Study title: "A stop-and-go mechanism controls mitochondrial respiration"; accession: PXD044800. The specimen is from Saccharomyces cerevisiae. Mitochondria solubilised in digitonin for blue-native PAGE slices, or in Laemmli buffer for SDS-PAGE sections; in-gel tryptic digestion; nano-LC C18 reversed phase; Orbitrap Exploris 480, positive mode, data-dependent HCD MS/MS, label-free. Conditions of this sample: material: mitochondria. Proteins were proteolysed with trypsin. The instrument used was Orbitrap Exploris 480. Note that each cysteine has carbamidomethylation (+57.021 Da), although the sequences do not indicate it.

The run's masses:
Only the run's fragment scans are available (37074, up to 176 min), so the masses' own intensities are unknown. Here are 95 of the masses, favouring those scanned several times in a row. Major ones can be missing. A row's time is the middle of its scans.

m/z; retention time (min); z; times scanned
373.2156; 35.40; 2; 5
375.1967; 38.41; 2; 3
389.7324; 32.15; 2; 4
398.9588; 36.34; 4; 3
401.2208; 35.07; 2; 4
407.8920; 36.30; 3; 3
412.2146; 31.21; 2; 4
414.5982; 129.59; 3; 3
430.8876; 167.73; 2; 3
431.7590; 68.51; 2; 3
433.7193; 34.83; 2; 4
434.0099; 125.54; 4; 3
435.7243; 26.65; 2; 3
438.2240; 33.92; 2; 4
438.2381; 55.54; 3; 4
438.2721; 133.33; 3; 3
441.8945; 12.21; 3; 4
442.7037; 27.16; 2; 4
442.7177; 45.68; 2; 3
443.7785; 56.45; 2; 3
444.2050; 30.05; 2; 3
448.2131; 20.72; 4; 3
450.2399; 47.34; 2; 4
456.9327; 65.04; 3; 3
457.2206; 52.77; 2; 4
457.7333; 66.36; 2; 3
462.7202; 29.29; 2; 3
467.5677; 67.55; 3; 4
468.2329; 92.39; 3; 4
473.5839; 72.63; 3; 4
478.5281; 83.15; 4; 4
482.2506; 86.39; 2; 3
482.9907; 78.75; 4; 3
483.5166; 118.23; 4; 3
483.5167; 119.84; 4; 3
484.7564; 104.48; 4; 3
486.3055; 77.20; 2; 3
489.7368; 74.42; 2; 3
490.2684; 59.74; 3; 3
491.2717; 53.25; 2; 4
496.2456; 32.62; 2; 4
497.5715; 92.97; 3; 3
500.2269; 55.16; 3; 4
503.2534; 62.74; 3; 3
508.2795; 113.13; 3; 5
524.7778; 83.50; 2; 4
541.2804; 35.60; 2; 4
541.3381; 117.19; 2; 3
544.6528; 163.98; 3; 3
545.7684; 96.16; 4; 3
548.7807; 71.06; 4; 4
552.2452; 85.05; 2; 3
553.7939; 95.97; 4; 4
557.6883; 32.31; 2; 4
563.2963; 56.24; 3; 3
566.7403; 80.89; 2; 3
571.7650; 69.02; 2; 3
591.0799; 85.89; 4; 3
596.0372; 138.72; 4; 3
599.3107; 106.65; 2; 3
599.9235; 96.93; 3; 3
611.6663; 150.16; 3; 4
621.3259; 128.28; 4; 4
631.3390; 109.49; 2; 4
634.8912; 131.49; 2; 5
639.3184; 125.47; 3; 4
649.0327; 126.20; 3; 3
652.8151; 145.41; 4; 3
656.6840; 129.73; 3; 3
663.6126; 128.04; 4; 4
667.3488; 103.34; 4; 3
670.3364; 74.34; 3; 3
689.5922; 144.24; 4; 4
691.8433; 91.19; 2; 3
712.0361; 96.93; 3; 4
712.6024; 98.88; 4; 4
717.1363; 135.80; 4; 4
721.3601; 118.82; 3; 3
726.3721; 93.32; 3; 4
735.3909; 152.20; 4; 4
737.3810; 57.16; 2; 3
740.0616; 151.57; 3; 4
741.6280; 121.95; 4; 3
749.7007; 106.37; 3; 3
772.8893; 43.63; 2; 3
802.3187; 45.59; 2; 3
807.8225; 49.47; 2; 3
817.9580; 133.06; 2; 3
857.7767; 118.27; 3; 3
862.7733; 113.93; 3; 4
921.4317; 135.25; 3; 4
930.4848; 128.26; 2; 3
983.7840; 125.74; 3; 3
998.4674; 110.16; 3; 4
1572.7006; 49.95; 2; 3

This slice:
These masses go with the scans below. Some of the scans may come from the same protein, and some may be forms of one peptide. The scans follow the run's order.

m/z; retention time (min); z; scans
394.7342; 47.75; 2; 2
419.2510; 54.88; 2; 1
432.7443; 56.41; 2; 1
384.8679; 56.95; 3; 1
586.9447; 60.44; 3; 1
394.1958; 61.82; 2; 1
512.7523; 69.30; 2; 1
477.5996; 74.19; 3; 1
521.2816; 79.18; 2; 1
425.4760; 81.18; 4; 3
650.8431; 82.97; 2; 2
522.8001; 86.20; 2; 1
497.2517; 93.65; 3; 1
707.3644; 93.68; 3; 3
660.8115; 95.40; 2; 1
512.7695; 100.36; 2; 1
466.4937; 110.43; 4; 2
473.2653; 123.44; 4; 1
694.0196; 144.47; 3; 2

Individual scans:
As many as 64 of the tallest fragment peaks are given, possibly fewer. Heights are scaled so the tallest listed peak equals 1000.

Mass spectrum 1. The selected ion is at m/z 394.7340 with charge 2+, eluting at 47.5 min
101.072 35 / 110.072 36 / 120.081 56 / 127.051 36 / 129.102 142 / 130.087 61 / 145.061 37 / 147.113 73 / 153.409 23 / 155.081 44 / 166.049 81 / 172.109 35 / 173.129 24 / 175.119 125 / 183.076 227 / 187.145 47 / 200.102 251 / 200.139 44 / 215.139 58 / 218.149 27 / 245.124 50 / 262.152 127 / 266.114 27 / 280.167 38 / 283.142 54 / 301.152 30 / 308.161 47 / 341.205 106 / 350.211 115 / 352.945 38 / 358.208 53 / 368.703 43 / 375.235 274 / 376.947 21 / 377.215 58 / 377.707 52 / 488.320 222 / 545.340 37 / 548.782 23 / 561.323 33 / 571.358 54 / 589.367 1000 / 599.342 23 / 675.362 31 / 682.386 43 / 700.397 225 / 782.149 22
First choice: AQTILSR
Confidence in the match: 99%
Peak annotations:
175.119  y1
262.152  y2
375.235  y3
488.320  y4
589.367  y5
200.102  b2
301.152  b3
245.124  y2-NH3
358.208  y3-NH3
571.358  y5-H2O
700.397  y6-NH3
350.211  y6-H2O^2
183.076  b2-NH3
283.142  b3-H2O
172.109  a2
187.145  int TI-CO
215.139  int TI
101.072  imm Q

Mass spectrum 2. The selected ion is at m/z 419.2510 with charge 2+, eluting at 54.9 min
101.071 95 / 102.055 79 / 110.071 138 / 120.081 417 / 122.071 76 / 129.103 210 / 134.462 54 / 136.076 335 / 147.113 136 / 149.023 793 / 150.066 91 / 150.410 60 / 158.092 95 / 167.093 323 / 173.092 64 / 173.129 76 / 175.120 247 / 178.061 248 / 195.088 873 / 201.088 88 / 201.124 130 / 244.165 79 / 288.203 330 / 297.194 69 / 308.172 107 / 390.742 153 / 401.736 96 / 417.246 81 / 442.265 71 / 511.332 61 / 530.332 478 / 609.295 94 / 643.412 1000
First choice: GHIIEIR
Confidence in the match: 99%
Peak annotations:
175.120  y1
288.203  y2
417.246  y3
530.332  y4
643.412  y5
390.742  y6^2
195.088  b2
308.172  b3
158.092  y1-NH3
167.093  a2
102.055  imm E
110.071  imm H

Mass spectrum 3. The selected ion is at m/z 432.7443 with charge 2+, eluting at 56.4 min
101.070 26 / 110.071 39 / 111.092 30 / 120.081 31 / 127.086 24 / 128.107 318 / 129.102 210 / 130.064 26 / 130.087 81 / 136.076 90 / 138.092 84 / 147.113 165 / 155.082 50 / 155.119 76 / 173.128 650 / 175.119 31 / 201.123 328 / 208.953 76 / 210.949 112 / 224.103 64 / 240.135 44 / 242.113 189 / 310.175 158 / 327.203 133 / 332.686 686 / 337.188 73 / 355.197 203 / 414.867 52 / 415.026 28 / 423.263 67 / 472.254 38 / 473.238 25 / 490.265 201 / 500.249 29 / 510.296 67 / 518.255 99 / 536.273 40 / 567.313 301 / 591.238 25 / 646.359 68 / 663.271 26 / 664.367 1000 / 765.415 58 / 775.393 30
First choice: VTPGSLYK
Confidence in the match: 99%
Peak annotations:
147.113  y1
310.175  y2
423.263  y3
510.296  y4
567.313  y5
664.367  y6
332.686  y6^2
765.415  y7
201.123  b2
355.197  b4
129.102  y1-H2O
130.087  y1-NH3
646.359  y6-H2O
337.188  b4-H2O
173.128  a2
327.203  a4
127.086  int PG-CO
155.082  int PG
224.103  int PGS-H2O
242.113  int PGS
136.076  imm Y

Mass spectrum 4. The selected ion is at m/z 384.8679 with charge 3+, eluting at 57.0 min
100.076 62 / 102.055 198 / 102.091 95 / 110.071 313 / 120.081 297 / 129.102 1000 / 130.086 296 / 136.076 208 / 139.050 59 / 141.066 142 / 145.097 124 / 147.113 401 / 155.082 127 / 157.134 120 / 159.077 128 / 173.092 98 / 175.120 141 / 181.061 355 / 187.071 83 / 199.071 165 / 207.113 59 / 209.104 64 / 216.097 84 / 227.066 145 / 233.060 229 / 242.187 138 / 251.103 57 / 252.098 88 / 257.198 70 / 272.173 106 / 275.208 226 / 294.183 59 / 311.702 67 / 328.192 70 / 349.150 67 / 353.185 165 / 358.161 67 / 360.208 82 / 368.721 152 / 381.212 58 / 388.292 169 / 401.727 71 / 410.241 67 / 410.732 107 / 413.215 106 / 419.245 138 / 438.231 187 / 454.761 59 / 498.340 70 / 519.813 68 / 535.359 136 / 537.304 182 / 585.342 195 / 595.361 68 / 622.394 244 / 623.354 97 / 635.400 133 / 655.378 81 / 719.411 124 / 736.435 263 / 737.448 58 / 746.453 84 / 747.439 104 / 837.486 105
First choice: EDATNSFLKK
Confidence in the match: 99%
Peak annotations:
147.113  y1
275.208  y2
388.292  y3
535.359  y4
622.394  y5
311.702  y5^2
736.435  y6
368.721  y6^2
837.486  y7
419.245  y7^2
454.761  y8^2
129.102  y1-H2O
130.086  y1-NH3
257.198  y2-H2O
719.411  y6-NH3
360.208  y6-NH3^2
410.241  y7-H2O^2
410.732  y7-NH3^2
227.066  b2-H2O
102.055  a1
349.150  int NSF
120.081  imm F

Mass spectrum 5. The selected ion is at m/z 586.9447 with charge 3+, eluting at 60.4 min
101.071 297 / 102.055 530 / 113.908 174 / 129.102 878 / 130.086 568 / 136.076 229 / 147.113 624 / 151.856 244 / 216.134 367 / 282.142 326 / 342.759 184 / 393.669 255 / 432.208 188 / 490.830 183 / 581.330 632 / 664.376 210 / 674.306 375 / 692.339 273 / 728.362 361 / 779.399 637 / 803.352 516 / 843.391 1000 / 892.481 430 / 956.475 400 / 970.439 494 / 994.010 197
First choice: SKESNQELDM[+15.9949]GTYIK
Confidence in the match: 99%
Peak annotations:
147.113  y1
581.330  y5
728.362  y6
843.391  y7
956.475  y8
216.134  b2
432.208  b4
674.306  b6
803.352  b7
129.102  y1-H2O
130.086  y1-NH3
892.481  y8-CH4SO
393.669  b7-NH3^2
101.071  imm Q
102.055  imm E
136.076  imm Y

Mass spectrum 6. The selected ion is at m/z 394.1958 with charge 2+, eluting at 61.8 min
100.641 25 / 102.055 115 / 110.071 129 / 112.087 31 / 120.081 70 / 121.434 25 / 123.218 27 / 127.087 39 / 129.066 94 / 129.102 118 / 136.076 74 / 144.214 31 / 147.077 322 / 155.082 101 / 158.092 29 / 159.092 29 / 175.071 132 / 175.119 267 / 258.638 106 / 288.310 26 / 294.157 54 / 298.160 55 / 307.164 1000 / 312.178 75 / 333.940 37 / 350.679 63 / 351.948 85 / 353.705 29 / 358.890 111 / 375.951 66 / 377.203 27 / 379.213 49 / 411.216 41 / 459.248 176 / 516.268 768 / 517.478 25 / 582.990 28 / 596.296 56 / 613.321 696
First choice: SSPGFHR
Confidence in the match: 99%
Peak annotations:
175.119  y1
312.178  y2
459.248  y3
516.268  y4
258.638  y4^2
613.321  y5
307.164  y5^2
350.679  y6^2
175.071  b2
158.092  y1-NH3
596.296  y5-NH3
147.077  a2
127.087  int PG-CO
155.082  int PG
110.071  imm H
112.087  imm R-NH3
120.081  imm F

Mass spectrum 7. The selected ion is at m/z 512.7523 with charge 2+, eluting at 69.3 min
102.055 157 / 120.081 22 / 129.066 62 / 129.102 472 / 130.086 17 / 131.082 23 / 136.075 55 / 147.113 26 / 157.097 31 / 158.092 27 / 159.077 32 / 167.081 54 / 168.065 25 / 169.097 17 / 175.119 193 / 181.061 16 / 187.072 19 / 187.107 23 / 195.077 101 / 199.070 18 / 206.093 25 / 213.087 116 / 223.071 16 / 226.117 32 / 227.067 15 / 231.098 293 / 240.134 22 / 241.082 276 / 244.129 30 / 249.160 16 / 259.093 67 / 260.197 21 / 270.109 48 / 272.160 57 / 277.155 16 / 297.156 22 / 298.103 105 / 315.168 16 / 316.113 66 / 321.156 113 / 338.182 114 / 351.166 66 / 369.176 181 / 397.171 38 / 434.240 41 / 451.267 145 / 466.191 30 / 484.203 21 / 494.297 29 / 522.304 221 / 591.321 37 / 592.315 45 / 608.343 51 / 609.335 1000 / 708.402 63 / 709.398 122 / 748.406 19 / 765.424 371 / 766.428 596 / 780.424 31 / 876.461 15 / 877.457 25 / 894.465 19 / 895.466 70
Relative to scan 4, the neutral mass is about 128.09 Da lighter. Recurring here: that scan's y1. Shifted by that mass: that scan's y3 to 260.197 (y2 here), y5 to 494.297 (y4 here), y6 to 608.343 (y5 here), y7 to 709.398 (y6 here).
First choice: EDATNSFLK
Confidence in the match: 90%
Peak annotations:
147.113  y1
260.197  y2
494.297  y4
608.343  y5
709.398  y6
780.424  y7
895.466  y8
316.113  b3
129.102  y1-H2O
130.086  y1-NH3
591.321  y5-NH3
877.457  y8-H2O
227.067  b2-H2O
298.103  b3-H2O
102.055  a1
120.081  imm F
Probably co-isolated: EEGVSALYR/2 at m/z 512.26, with y1 175.119, b2 259.093, y2 338.182, y3 451.267, y4 522.304, y5 609.335, y6 708.402, y7 765.424, y8 894.465

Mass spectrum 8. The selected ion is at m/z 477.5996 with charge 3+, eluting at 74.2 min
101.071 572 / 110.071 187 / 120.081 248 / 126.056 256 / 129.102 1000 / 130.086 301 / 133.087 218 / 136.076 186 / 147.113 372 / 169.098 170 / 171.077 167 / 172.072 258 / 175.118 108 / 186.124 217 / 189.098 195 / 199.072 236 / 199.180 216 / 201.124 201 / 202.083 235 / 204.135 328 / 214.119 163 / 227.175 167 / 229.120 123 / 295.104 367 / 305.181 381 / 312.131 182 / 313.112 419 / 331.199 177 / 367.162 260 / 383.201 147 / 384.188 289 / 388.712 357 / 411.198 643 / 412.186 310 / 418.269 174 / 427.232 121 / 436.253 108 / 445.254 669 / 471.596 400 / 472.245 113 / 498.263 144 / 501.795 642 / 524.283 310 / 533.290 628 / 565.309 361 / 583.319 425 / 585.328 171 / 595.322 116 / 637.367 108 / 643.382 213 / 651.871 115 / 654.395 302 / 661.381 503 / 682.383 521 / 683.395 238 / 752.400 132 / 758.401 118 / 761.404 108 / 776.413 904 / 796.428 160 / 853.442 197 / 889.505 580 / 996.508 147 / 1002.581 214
First choice: QSNVLLDKDITGK
Confidence in the match: 99%
Peak annotations:
147.113  y1
204.135  y2
305.181  y3
418.269  y4
533.290  y5
661.381  y6
331.199  y6^2
776.413  y7
388.712  y7^2
889.505  y8
445.254  y8^2
1002.581  y9
501.795  y9^2
651.871  y12^2
129.102  y1-H2O
130.086  y1-NH3
186.124  y2-H2O
201.124  y4-NH3^2
643.382  y6-H2O
758.401  y7-H2O
436.253  y8-H2O^2
199.072  b2-NH3
312.131  b3-H2O
313.112  b3-NH3
411.198  b4-H2O
412.186  b4-NH3
524.283  b5-H2O
637.367  b6-H2O
752.400  b7-H2O
996.508  b9-NH3
498.263  b9-H2O^2
101.071  a1
471.596  parent-H2O^3
199.180  int LL-CO
202.083  int SN
214.119  int NV
227.175  int LL
229.120  int LD

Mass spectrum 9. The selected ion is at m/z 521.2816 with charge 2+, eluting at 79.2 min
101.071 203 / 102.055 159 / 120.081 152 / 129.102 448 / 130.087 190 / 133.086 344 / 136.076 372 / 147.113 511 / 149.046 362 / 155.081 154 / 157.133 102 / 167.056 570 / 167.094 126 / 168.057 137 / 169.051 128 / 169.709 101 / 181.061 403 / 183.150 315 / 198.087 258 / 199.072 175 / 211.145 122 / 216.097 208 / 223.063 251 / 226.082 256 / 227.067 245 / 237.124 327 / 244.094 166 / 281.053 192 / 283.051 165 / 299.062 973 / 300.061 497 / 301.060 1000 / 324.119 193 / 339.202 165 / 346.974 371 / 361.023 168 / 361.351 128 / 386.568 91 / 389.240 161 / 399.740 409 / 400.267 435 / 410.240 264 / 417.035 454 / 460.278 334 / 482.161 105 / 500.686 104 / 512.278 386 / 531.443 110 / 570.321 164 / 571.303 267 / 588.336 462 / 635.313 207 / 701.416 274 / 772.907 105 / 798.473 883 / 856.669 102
First choice: QDPIQALEK
Confidence in the match: 99%
Peak annotations:
147.113  y1
389.240  y3
460.278  y4
588.336  y5
701.416  y6
798.473  y7
399.740  y7^2
244.094  b2
129.102  y1-H2O
130.087  y1-NH3
570.321  y5-H2O
571.303  y5-NH3
226.082  b2-H2O
227.067  b2-NH3
324.119  b3-NH3
635.313  b6-H2O
101.071  a1
216.097  a2
512.278  parent-H2O^2
339.202  int PIQ
410.240  int PIQA
102.055  imm E

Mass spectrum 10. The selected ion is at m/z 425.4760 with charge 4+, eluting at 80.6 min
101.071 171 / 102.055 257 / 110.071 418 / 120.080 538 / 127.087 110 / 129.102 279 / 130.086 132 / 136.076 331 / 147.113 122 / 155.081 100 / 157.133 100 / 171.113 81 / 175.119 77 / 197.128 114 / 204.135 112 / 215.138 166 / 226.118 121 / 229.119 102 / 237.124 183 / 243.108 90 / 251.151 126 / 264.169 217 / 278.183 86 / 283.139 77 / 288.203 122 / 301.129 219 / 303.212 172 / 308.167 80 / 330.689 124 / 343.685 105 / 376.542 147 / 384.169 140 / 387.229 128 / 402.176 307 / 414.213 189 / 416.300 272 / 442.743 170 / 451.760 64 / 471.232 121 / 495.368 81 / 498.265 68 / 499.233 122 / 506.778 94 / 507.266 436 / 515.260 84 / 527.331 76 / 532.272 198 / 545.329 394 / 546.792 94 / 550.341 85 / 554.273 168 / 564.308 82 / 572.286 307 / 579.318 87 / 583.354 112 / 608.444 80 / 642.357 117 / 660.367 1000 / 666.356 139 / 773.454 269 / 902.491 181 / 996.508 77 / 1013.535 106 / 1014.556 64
First choice: TYHLGPQEIDEIRK
Confidence in the match: 99%
Peak annotations:
147.113  y1
303.212  y2
416.300  y3
660.367  y5
330.689  y5^2
773.454  y6
387.229  y6^2
902.491  y7
564.308  y9^2
376.542  y9^3
402.176  b3
515.260  b4
572.286  b5
129.102  y1-H2O
130.086  y1-NH3
527.331  y4-H2O
264.169  y4-H2O^2
642.357  y5-H2O
442.743  y7-H2O^2
1013.535  y8-NH3
506.778  y8-H2O^2
507.266  y8-NH3^2
384.169  b3-H2O
554.273  b5-H2O
237.124  a2
127.087  int GP-CO
155.081  int GP
171.113  int LG
226.118  int PQ
229.119  int ID
251.151  int HL
283.139  int GPQ
301.129  int YH
414.213  int YHL
101.071  imm Q
102.055  imm E
110.071  imm H
136.076  imm Y

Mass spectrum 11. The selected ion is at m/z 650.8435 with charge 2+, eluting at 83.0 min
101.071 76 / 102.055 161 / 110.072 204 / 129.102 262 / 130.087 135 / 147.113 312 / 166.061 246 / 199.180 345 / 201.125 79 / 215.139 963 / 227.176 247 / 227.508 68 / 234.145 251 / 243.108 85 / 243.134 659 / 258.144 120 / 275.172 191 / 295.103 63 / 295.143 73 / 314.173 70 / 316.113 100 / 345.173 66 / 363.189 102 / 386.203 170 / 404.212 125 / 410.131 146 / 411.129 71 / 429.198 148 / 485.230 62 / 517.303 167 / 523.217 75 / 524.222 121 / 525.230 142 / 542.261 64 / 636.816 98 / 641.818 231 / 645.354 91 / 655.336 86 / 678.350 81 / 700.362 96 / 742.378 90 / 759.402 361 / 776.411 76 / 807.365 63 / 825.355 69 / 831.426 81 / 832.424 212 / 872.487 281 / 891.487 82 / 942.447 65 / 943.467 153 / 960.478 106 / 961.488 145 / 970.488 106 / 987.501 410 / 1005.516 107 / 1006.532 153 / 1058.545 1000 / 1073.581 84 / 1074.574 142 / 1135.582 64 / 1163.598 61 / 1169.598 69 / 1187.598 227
First choice: LEADLNQLEQK
Confidence in the match: 99%
Peak annotations:
147.113  y1
275.172  y2
404.212  y3
517.303  y4
645.354  y5
759.402  y6
872.487  y7
987.501  y8
1058.545  y9
1187.598  y10
243.134  b2
314.173  b3
429.198  b4
129.102  y1-H2O
130.087  y1-NH3
258.144  y2-NH3
386.203  y3-H2O
742.378  y6-NH3
970.488  y8-NH3
1169.598  y10-H2O
215.139  a2
243.108  int NQ
316.113  int EAD
101.071  imm Q
102.055  imm E

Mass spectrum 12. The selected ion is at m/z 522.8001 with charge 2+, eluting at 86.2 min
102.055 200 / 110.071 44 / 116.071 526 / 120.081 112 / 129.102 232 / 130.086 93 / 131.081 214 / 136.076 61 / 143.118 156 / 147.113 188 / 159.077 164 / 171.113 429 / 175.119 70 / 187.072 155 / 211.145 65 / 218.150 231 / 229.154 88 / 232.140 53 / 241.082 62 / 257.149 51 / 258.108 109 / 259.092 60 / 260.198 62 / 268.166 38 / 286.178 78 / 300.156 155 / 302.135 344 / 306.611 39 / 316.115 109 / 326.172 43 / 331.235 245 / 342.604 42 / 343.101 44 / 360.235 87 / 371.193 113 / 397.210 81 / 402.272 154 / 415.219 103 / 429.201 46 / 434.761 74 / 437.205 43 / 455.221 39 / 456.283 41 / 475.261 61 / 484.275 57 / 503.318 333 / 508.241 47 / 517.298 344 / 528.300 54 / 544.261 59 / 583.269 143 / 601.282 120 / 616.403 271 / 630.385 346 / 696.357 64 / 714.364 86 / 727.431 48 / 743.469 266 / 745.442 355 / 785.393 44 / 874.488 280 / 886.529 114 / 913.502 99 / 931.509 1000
First choice: LGEELTAIAK
Confidence in the match: 99%
Peak annotations:
147.113  y1
218.150  y2
331.235  y3
402.272  y4
503.318  y5
616.403  y6
745.442  y7
874.488  y8
931.509  y9
171.113  b2
300.156  b3
429.201  b4
714.364  b7
129.102  y1-H2O
130.086  y1-NH3
727.431  y7-H2O
913.502  y9-H2O
696.357  b7-H2O
143.118  a2
159.077  int GE-CO
187.072  int GE
241.082  int EE-H2O
259.092  int EE
268.166  int LTA-H2O
286.178  int LTA
316.115  int GEE
415.219  int ELTA
102.055  imm E

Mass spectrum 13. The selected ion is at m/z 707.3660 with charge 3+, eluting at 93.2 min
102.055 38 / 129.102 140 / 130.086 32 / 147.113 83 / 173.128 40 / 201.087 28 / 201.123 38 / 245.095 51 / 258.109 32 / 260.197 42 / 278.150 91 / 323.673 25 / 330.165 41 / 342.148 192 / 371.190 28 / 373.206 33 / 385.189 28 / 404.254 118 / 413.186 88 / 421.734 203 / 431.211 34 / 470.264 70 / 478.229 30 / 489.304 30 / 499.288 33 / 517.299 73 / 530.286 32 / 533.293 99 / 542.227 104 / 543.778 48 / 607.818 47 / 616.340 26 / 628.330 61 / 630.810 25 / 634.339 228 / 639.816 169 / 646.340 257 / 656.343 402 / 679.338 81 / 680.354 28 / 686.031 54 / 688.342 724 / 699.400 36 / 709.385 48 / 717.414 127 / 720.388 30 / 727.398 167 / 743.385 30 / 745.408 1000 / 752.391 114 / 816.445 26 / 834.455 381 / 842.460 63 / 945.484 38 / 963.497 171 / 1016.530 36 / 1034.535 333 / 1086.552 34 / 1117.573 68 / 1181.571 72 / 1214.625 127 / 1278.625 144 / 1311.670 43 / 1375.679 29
First choice: MSAQKAPKWYPSEDVAALK
Confidence in the match: 80%
Peak annotations:
147.113  y1
260.197  y2
745.408  y7
373.206  y7^2
1278.625  y11
639.816  y11^2
752.391  y13^2
842.460  b8
421.734  b8^2
1375.679  b12
688.342  b12^2
129.102  y1-H2O
130.086  y1-NH3
727.398  y7-H2O
630.810  y11-H2O^2
743.385  y13-H2O^2
679.338  b12-H2O^2
102.055  imm E

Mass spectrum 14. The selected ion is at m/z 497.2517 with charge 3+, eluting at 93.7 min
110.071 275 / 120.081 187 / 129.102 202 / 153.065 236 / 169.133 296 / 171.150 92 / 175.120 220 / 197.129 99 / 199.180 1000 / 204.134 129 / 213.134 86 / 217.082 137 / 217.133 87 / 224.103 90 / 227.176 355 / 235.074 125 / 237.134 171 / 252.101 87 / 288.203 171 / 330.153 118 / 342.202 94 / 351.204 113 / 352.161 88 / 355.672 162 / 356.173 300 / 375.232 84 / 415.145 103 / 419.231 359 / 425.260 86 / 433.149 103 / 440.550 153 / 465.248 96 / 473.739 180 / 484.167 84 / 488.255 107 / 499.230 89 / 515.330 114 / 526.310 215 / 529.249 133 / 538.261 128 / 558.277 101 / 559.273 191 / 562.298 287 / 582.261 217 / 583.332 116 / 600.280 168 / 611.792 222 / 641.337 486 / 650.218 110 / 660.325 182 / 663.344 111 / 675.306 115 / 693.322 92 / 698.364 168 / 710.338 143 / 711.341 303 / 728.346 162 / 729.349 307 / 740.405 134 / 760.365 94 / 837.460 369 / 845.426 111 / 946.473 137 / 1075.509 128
First choice: VHDFTLNTPNFGK
Confidence in the match: 99%
Peak annotations:
204.134  y2
351.204  y3
465.248  y4
562.298  y5
663.344  y6
237.134  b2
352.161  b3
499.230  b4
600.280  b5
129.102  y1-H2O
760.365  y7-NH3
582.261  b5-H2O
110.071  imm H
120.081  imm F

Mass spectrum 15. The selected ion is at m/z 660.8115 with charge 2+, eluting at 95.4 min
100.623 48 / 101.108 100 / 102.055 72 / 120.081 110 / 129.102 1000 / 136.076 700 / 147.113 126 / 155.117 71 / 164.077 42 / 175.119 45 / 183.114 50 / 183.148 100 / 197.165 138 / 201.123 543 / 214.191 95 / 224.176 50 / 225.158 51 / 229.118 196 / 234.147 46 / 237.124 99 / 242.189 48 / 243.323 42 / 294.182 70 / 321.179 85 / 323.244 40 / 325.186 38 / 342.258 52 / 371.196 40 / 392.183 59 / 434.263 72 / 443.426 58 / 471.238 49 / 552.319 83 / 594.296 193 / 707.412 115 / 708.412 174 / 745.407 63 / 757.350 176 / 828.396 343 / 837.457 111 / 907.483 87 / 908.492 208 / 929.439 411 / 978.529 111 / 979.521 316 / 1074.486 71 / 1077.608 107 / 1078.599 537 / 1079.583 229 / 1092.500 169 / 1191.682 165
First choice: DLYTAYCLSSK
Confidence in the match: 99%
Peak annotations:
147.113  y1
234.147  y2
321.179  y3
434.263  y4
594.296  y5
757.350  y6
828.396  y7
929.439  y8
1092.500  y9
229.118  b2
392.183  b3
129.102  y1-H2O
1074.486  y9-H2O
201.123  a2
101.108  imm K
136.076  imm Y

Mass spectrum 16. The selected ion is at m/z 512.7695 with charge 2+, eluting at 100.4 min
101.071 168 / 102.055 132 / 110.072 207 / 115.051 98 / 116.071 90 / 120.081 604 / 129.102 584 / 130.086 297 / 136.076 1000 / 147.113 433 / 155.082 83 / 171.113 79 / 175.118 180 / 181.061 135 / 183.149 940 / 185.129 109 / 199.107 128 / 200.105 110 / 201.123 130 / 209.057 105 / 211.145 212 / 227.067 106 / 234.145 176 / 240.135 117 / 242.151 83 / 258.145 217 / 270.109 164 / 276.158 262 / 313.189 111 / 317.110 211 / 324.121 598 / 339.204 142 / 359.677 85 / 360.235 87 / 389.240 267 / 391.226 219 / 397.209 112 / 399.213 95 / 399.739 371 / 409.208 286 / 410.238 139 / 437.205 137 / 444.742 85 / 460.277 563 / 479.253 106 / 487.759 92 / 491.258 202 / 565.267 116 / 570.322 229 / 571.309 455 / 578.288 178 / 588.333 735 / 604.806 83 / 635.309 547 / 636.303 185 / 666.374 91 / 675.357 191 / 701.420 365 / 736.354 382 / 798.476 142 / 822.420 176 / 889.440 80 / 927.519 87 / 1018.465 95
Relative to scan 9, the neutral mass is about 17.02 Da lighter. Recurring here: scan 9's y1, y3, y4, y5, y6, y7 and y7^2. Shifted by that mass: scan 9's b2 to 227.067.
First choice: [-17.0265]-QDPIQALEK
Confidence in the match: 99%
Peak annotations:
147.113  y1
276.158  y2
389.240  y3
460.277  y4
588.333  y5
701.420  y6
798.476  y7
399.739  y7^2
227.067  b2
324.121  b3
437.205  b4
565.267  b5
636.303  b6
129.102  y1-H2O
130.086  y1-NH3
258.145  y2-H2O
570.322  y5-H2O
571.309  y5-NH3
391.226  y7-NH3^2
209.057  b2-H2O
409.208  a4
313.189  int IQA
339.204  int PIQ
410.238  int PIQA
101.071  imm Q
102.055  imm E

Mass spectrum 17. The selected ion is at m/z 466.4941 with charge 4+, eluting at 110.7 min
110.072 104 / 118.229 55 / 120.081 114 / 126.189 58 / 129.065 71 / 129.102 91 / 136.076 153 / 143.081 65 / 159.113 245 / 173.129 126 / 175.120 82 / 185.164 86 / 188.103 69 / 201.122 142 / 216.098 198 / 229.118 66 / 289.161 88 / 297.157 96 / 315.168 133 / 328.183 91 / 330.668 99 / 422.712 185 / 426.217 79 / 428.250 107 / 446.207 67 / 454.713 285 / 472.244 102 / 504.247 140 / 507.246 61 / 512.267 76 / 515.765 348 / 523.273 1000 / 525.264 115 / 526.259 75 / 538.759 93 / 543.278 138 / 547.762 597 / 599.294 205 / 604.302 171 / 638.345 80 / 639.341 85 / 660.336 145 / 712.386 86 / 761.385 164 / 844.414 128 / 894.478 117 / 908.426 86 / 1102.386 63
First choice: NTVLDLLSVM[+15.9949]THPHNR
Confidence in the match: 99%
Peak annotations:
175.120  y1
289.161  y2
426.217  y3
523.273  y4
660.336  y5
330.668  y5^2
761.385  y6
908.426  y7
454.713  y7^2
504.247  y8^2
547.762  y9^2
604.302  y10^2
216.098  b2
315.168  b3
428.250  b4
543.278  b5
844.414  y7-CH4SO
422.712  y7-CH4SO^2
472.244  y8-CH4SO^2
515.765  y9-CH4SO^2
538.759  y9-H2O^2
297.157  b3-H2O
525.264  b5-H2O
526.259  b5-NH3
638.345  b6-H2O
639.341  b6-NH3
188.103  a2
173.129  int TV-CO
201.122  int TV
229.118  int LD
110.072  imm H

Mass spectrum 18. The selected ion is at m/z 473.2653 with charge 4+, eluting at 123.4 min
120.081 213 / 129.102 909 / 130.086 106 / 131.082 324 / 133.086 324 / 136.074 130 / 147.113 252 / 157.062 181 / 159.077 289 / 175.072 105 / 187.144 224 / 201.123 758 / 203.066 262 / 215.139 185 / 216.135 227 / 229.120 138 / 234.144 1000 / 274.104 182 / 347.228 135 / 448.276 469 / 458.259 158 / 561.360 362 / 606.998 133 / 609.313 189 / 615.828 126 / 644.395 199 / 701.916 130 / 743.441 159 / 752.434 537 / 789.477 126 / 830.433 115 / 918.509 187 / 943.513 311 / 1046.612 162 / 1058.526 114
First choice: ASDITDKLKEDILTISK
Confidence in the match: 99%
Peak annotations:
147.113  y1
234.144  y2
347.228  y3
448.276  y4
561.360  y5
789.477  y7
918.509  y8
1046.612  y9
644.395  y11^2
701.916  y12^2
752.434  y13^2
606.998  y16^3
159.077  b2
274.104  b3
129.102  y1-H2O
130.086  y1-NH3
216.135  y2-H2O
743.441  y13-H2O^2
131.082  a2
175.072  int SD-CO
187.144  int IT-CO
201.123  int IS
203.066  int SD
215.139  int IT
229.120  int DI
458.259  int ITDK

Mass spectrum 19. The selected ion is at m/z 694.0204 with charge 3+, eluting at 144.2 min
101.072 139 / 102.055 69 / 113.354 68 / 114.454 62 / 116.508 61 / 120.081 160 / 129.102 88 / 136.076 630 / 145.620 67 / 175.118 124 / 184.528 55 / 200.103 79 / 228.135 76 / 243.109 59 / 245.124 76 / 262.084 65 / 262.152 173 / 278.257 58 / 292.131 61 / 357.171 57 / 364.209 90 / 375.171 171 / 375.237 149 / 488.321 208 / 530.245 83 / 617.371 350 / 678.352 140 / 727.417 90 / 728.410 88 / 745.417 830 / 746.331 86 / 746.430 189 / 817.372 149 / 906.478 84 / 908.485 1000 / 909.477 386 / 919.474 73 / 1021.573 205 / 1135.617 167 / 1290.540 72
First choice: LNM[+15.9949]LEEAQNLYQELLSR
Confidence in the match: 99%
Peak annotations:
175.118  y1
262.152  y2
375.237  y3
488.321  y4
617.371  y5
745.417  y6
908.485  y7
1021.573  y8
1135.617  y9
228.135  b2
375.171  b3
817.372  b7
245.124  y2-NH3
727.417  y6-H2O
364.209  y6-H2O^2
200.103  int AQ
243.109  int QN
262.084  int NM[+15.9949]
292.131  int YQ
101.072  imm Q
102.055  imm E
136.076  imm Y

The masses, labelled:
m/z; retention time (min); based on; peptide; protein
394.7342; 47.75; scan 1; AQTILSR; RSM7
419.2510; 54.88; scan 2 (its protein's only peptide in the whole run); GHIIEIR; CYC2 (rests on one peptide)
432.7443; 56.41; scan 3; VTPGSLYK; RSM23
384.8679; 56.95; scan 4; EDATNSFLKK; RSM23
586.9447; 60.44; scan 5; SKESNQELDM[+15.9949]GTYIK; MGR3
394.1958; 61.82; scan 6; SSPGFHR; MRX7
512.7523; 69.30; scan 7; EDATNSFLK; RSM23
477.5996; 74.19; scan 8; QSNVLLDKDITGK; RSM23
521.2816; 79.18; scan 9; QDPIQALEK; RSM7
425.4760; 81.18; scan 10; TYHLGPQEIDEIRK; MRPL20
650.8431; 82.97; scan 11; LEADLNQLEQK; MGR3
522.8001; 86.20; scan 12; LGEELTAIAK; RSM7
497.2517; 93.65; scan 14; VHDFTLNTPNFGK; RSM28
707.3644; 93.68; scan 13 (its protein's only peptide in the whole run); MSAQKAPKWYPSEDVAALK (uncertain); RPL6A, if the peptide is right (rests on one peptide)
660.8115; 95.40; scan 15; DLYTAYCLSSK; MGR3
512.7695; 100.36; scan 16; [-17.0265]-QDPIQALEK; RSM7
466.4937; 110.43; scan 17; NTVLDLLSVM[+15.9949]THPHNR; RSM23
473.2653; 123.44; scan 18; ASDITDKLKEDILTISK; DYN2
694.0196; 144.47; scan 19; LNM[+15.9949]LEEAQNLYQELLSR; MGR3

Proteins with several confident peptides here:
- Scans 1, 9, 12 and 16: 3 peptides of Small ribosomal subunit protein uS7m (RSM7, P47150). These scans cover residues 130-136, 147-155 and 212-221 of its 247 residues.
- Scans 3, 4, 7, 8 and 17: 5 peptides of Small ribosomal subunit protein mS29 (RSM23, Q01163). These scans cover residues 51-58, 128-137, 253-268 and 408-420 of its 450 residues.
- Scans 5, 11, 15 and 19: 4 peptides of Mitochondrial inner membrane i-AAA protease supercomplex subunit MGR3 (MGR3, Q04472). These scans cover residues 167-183, 310-320, 364-374 and 376-390 of its 501 residues.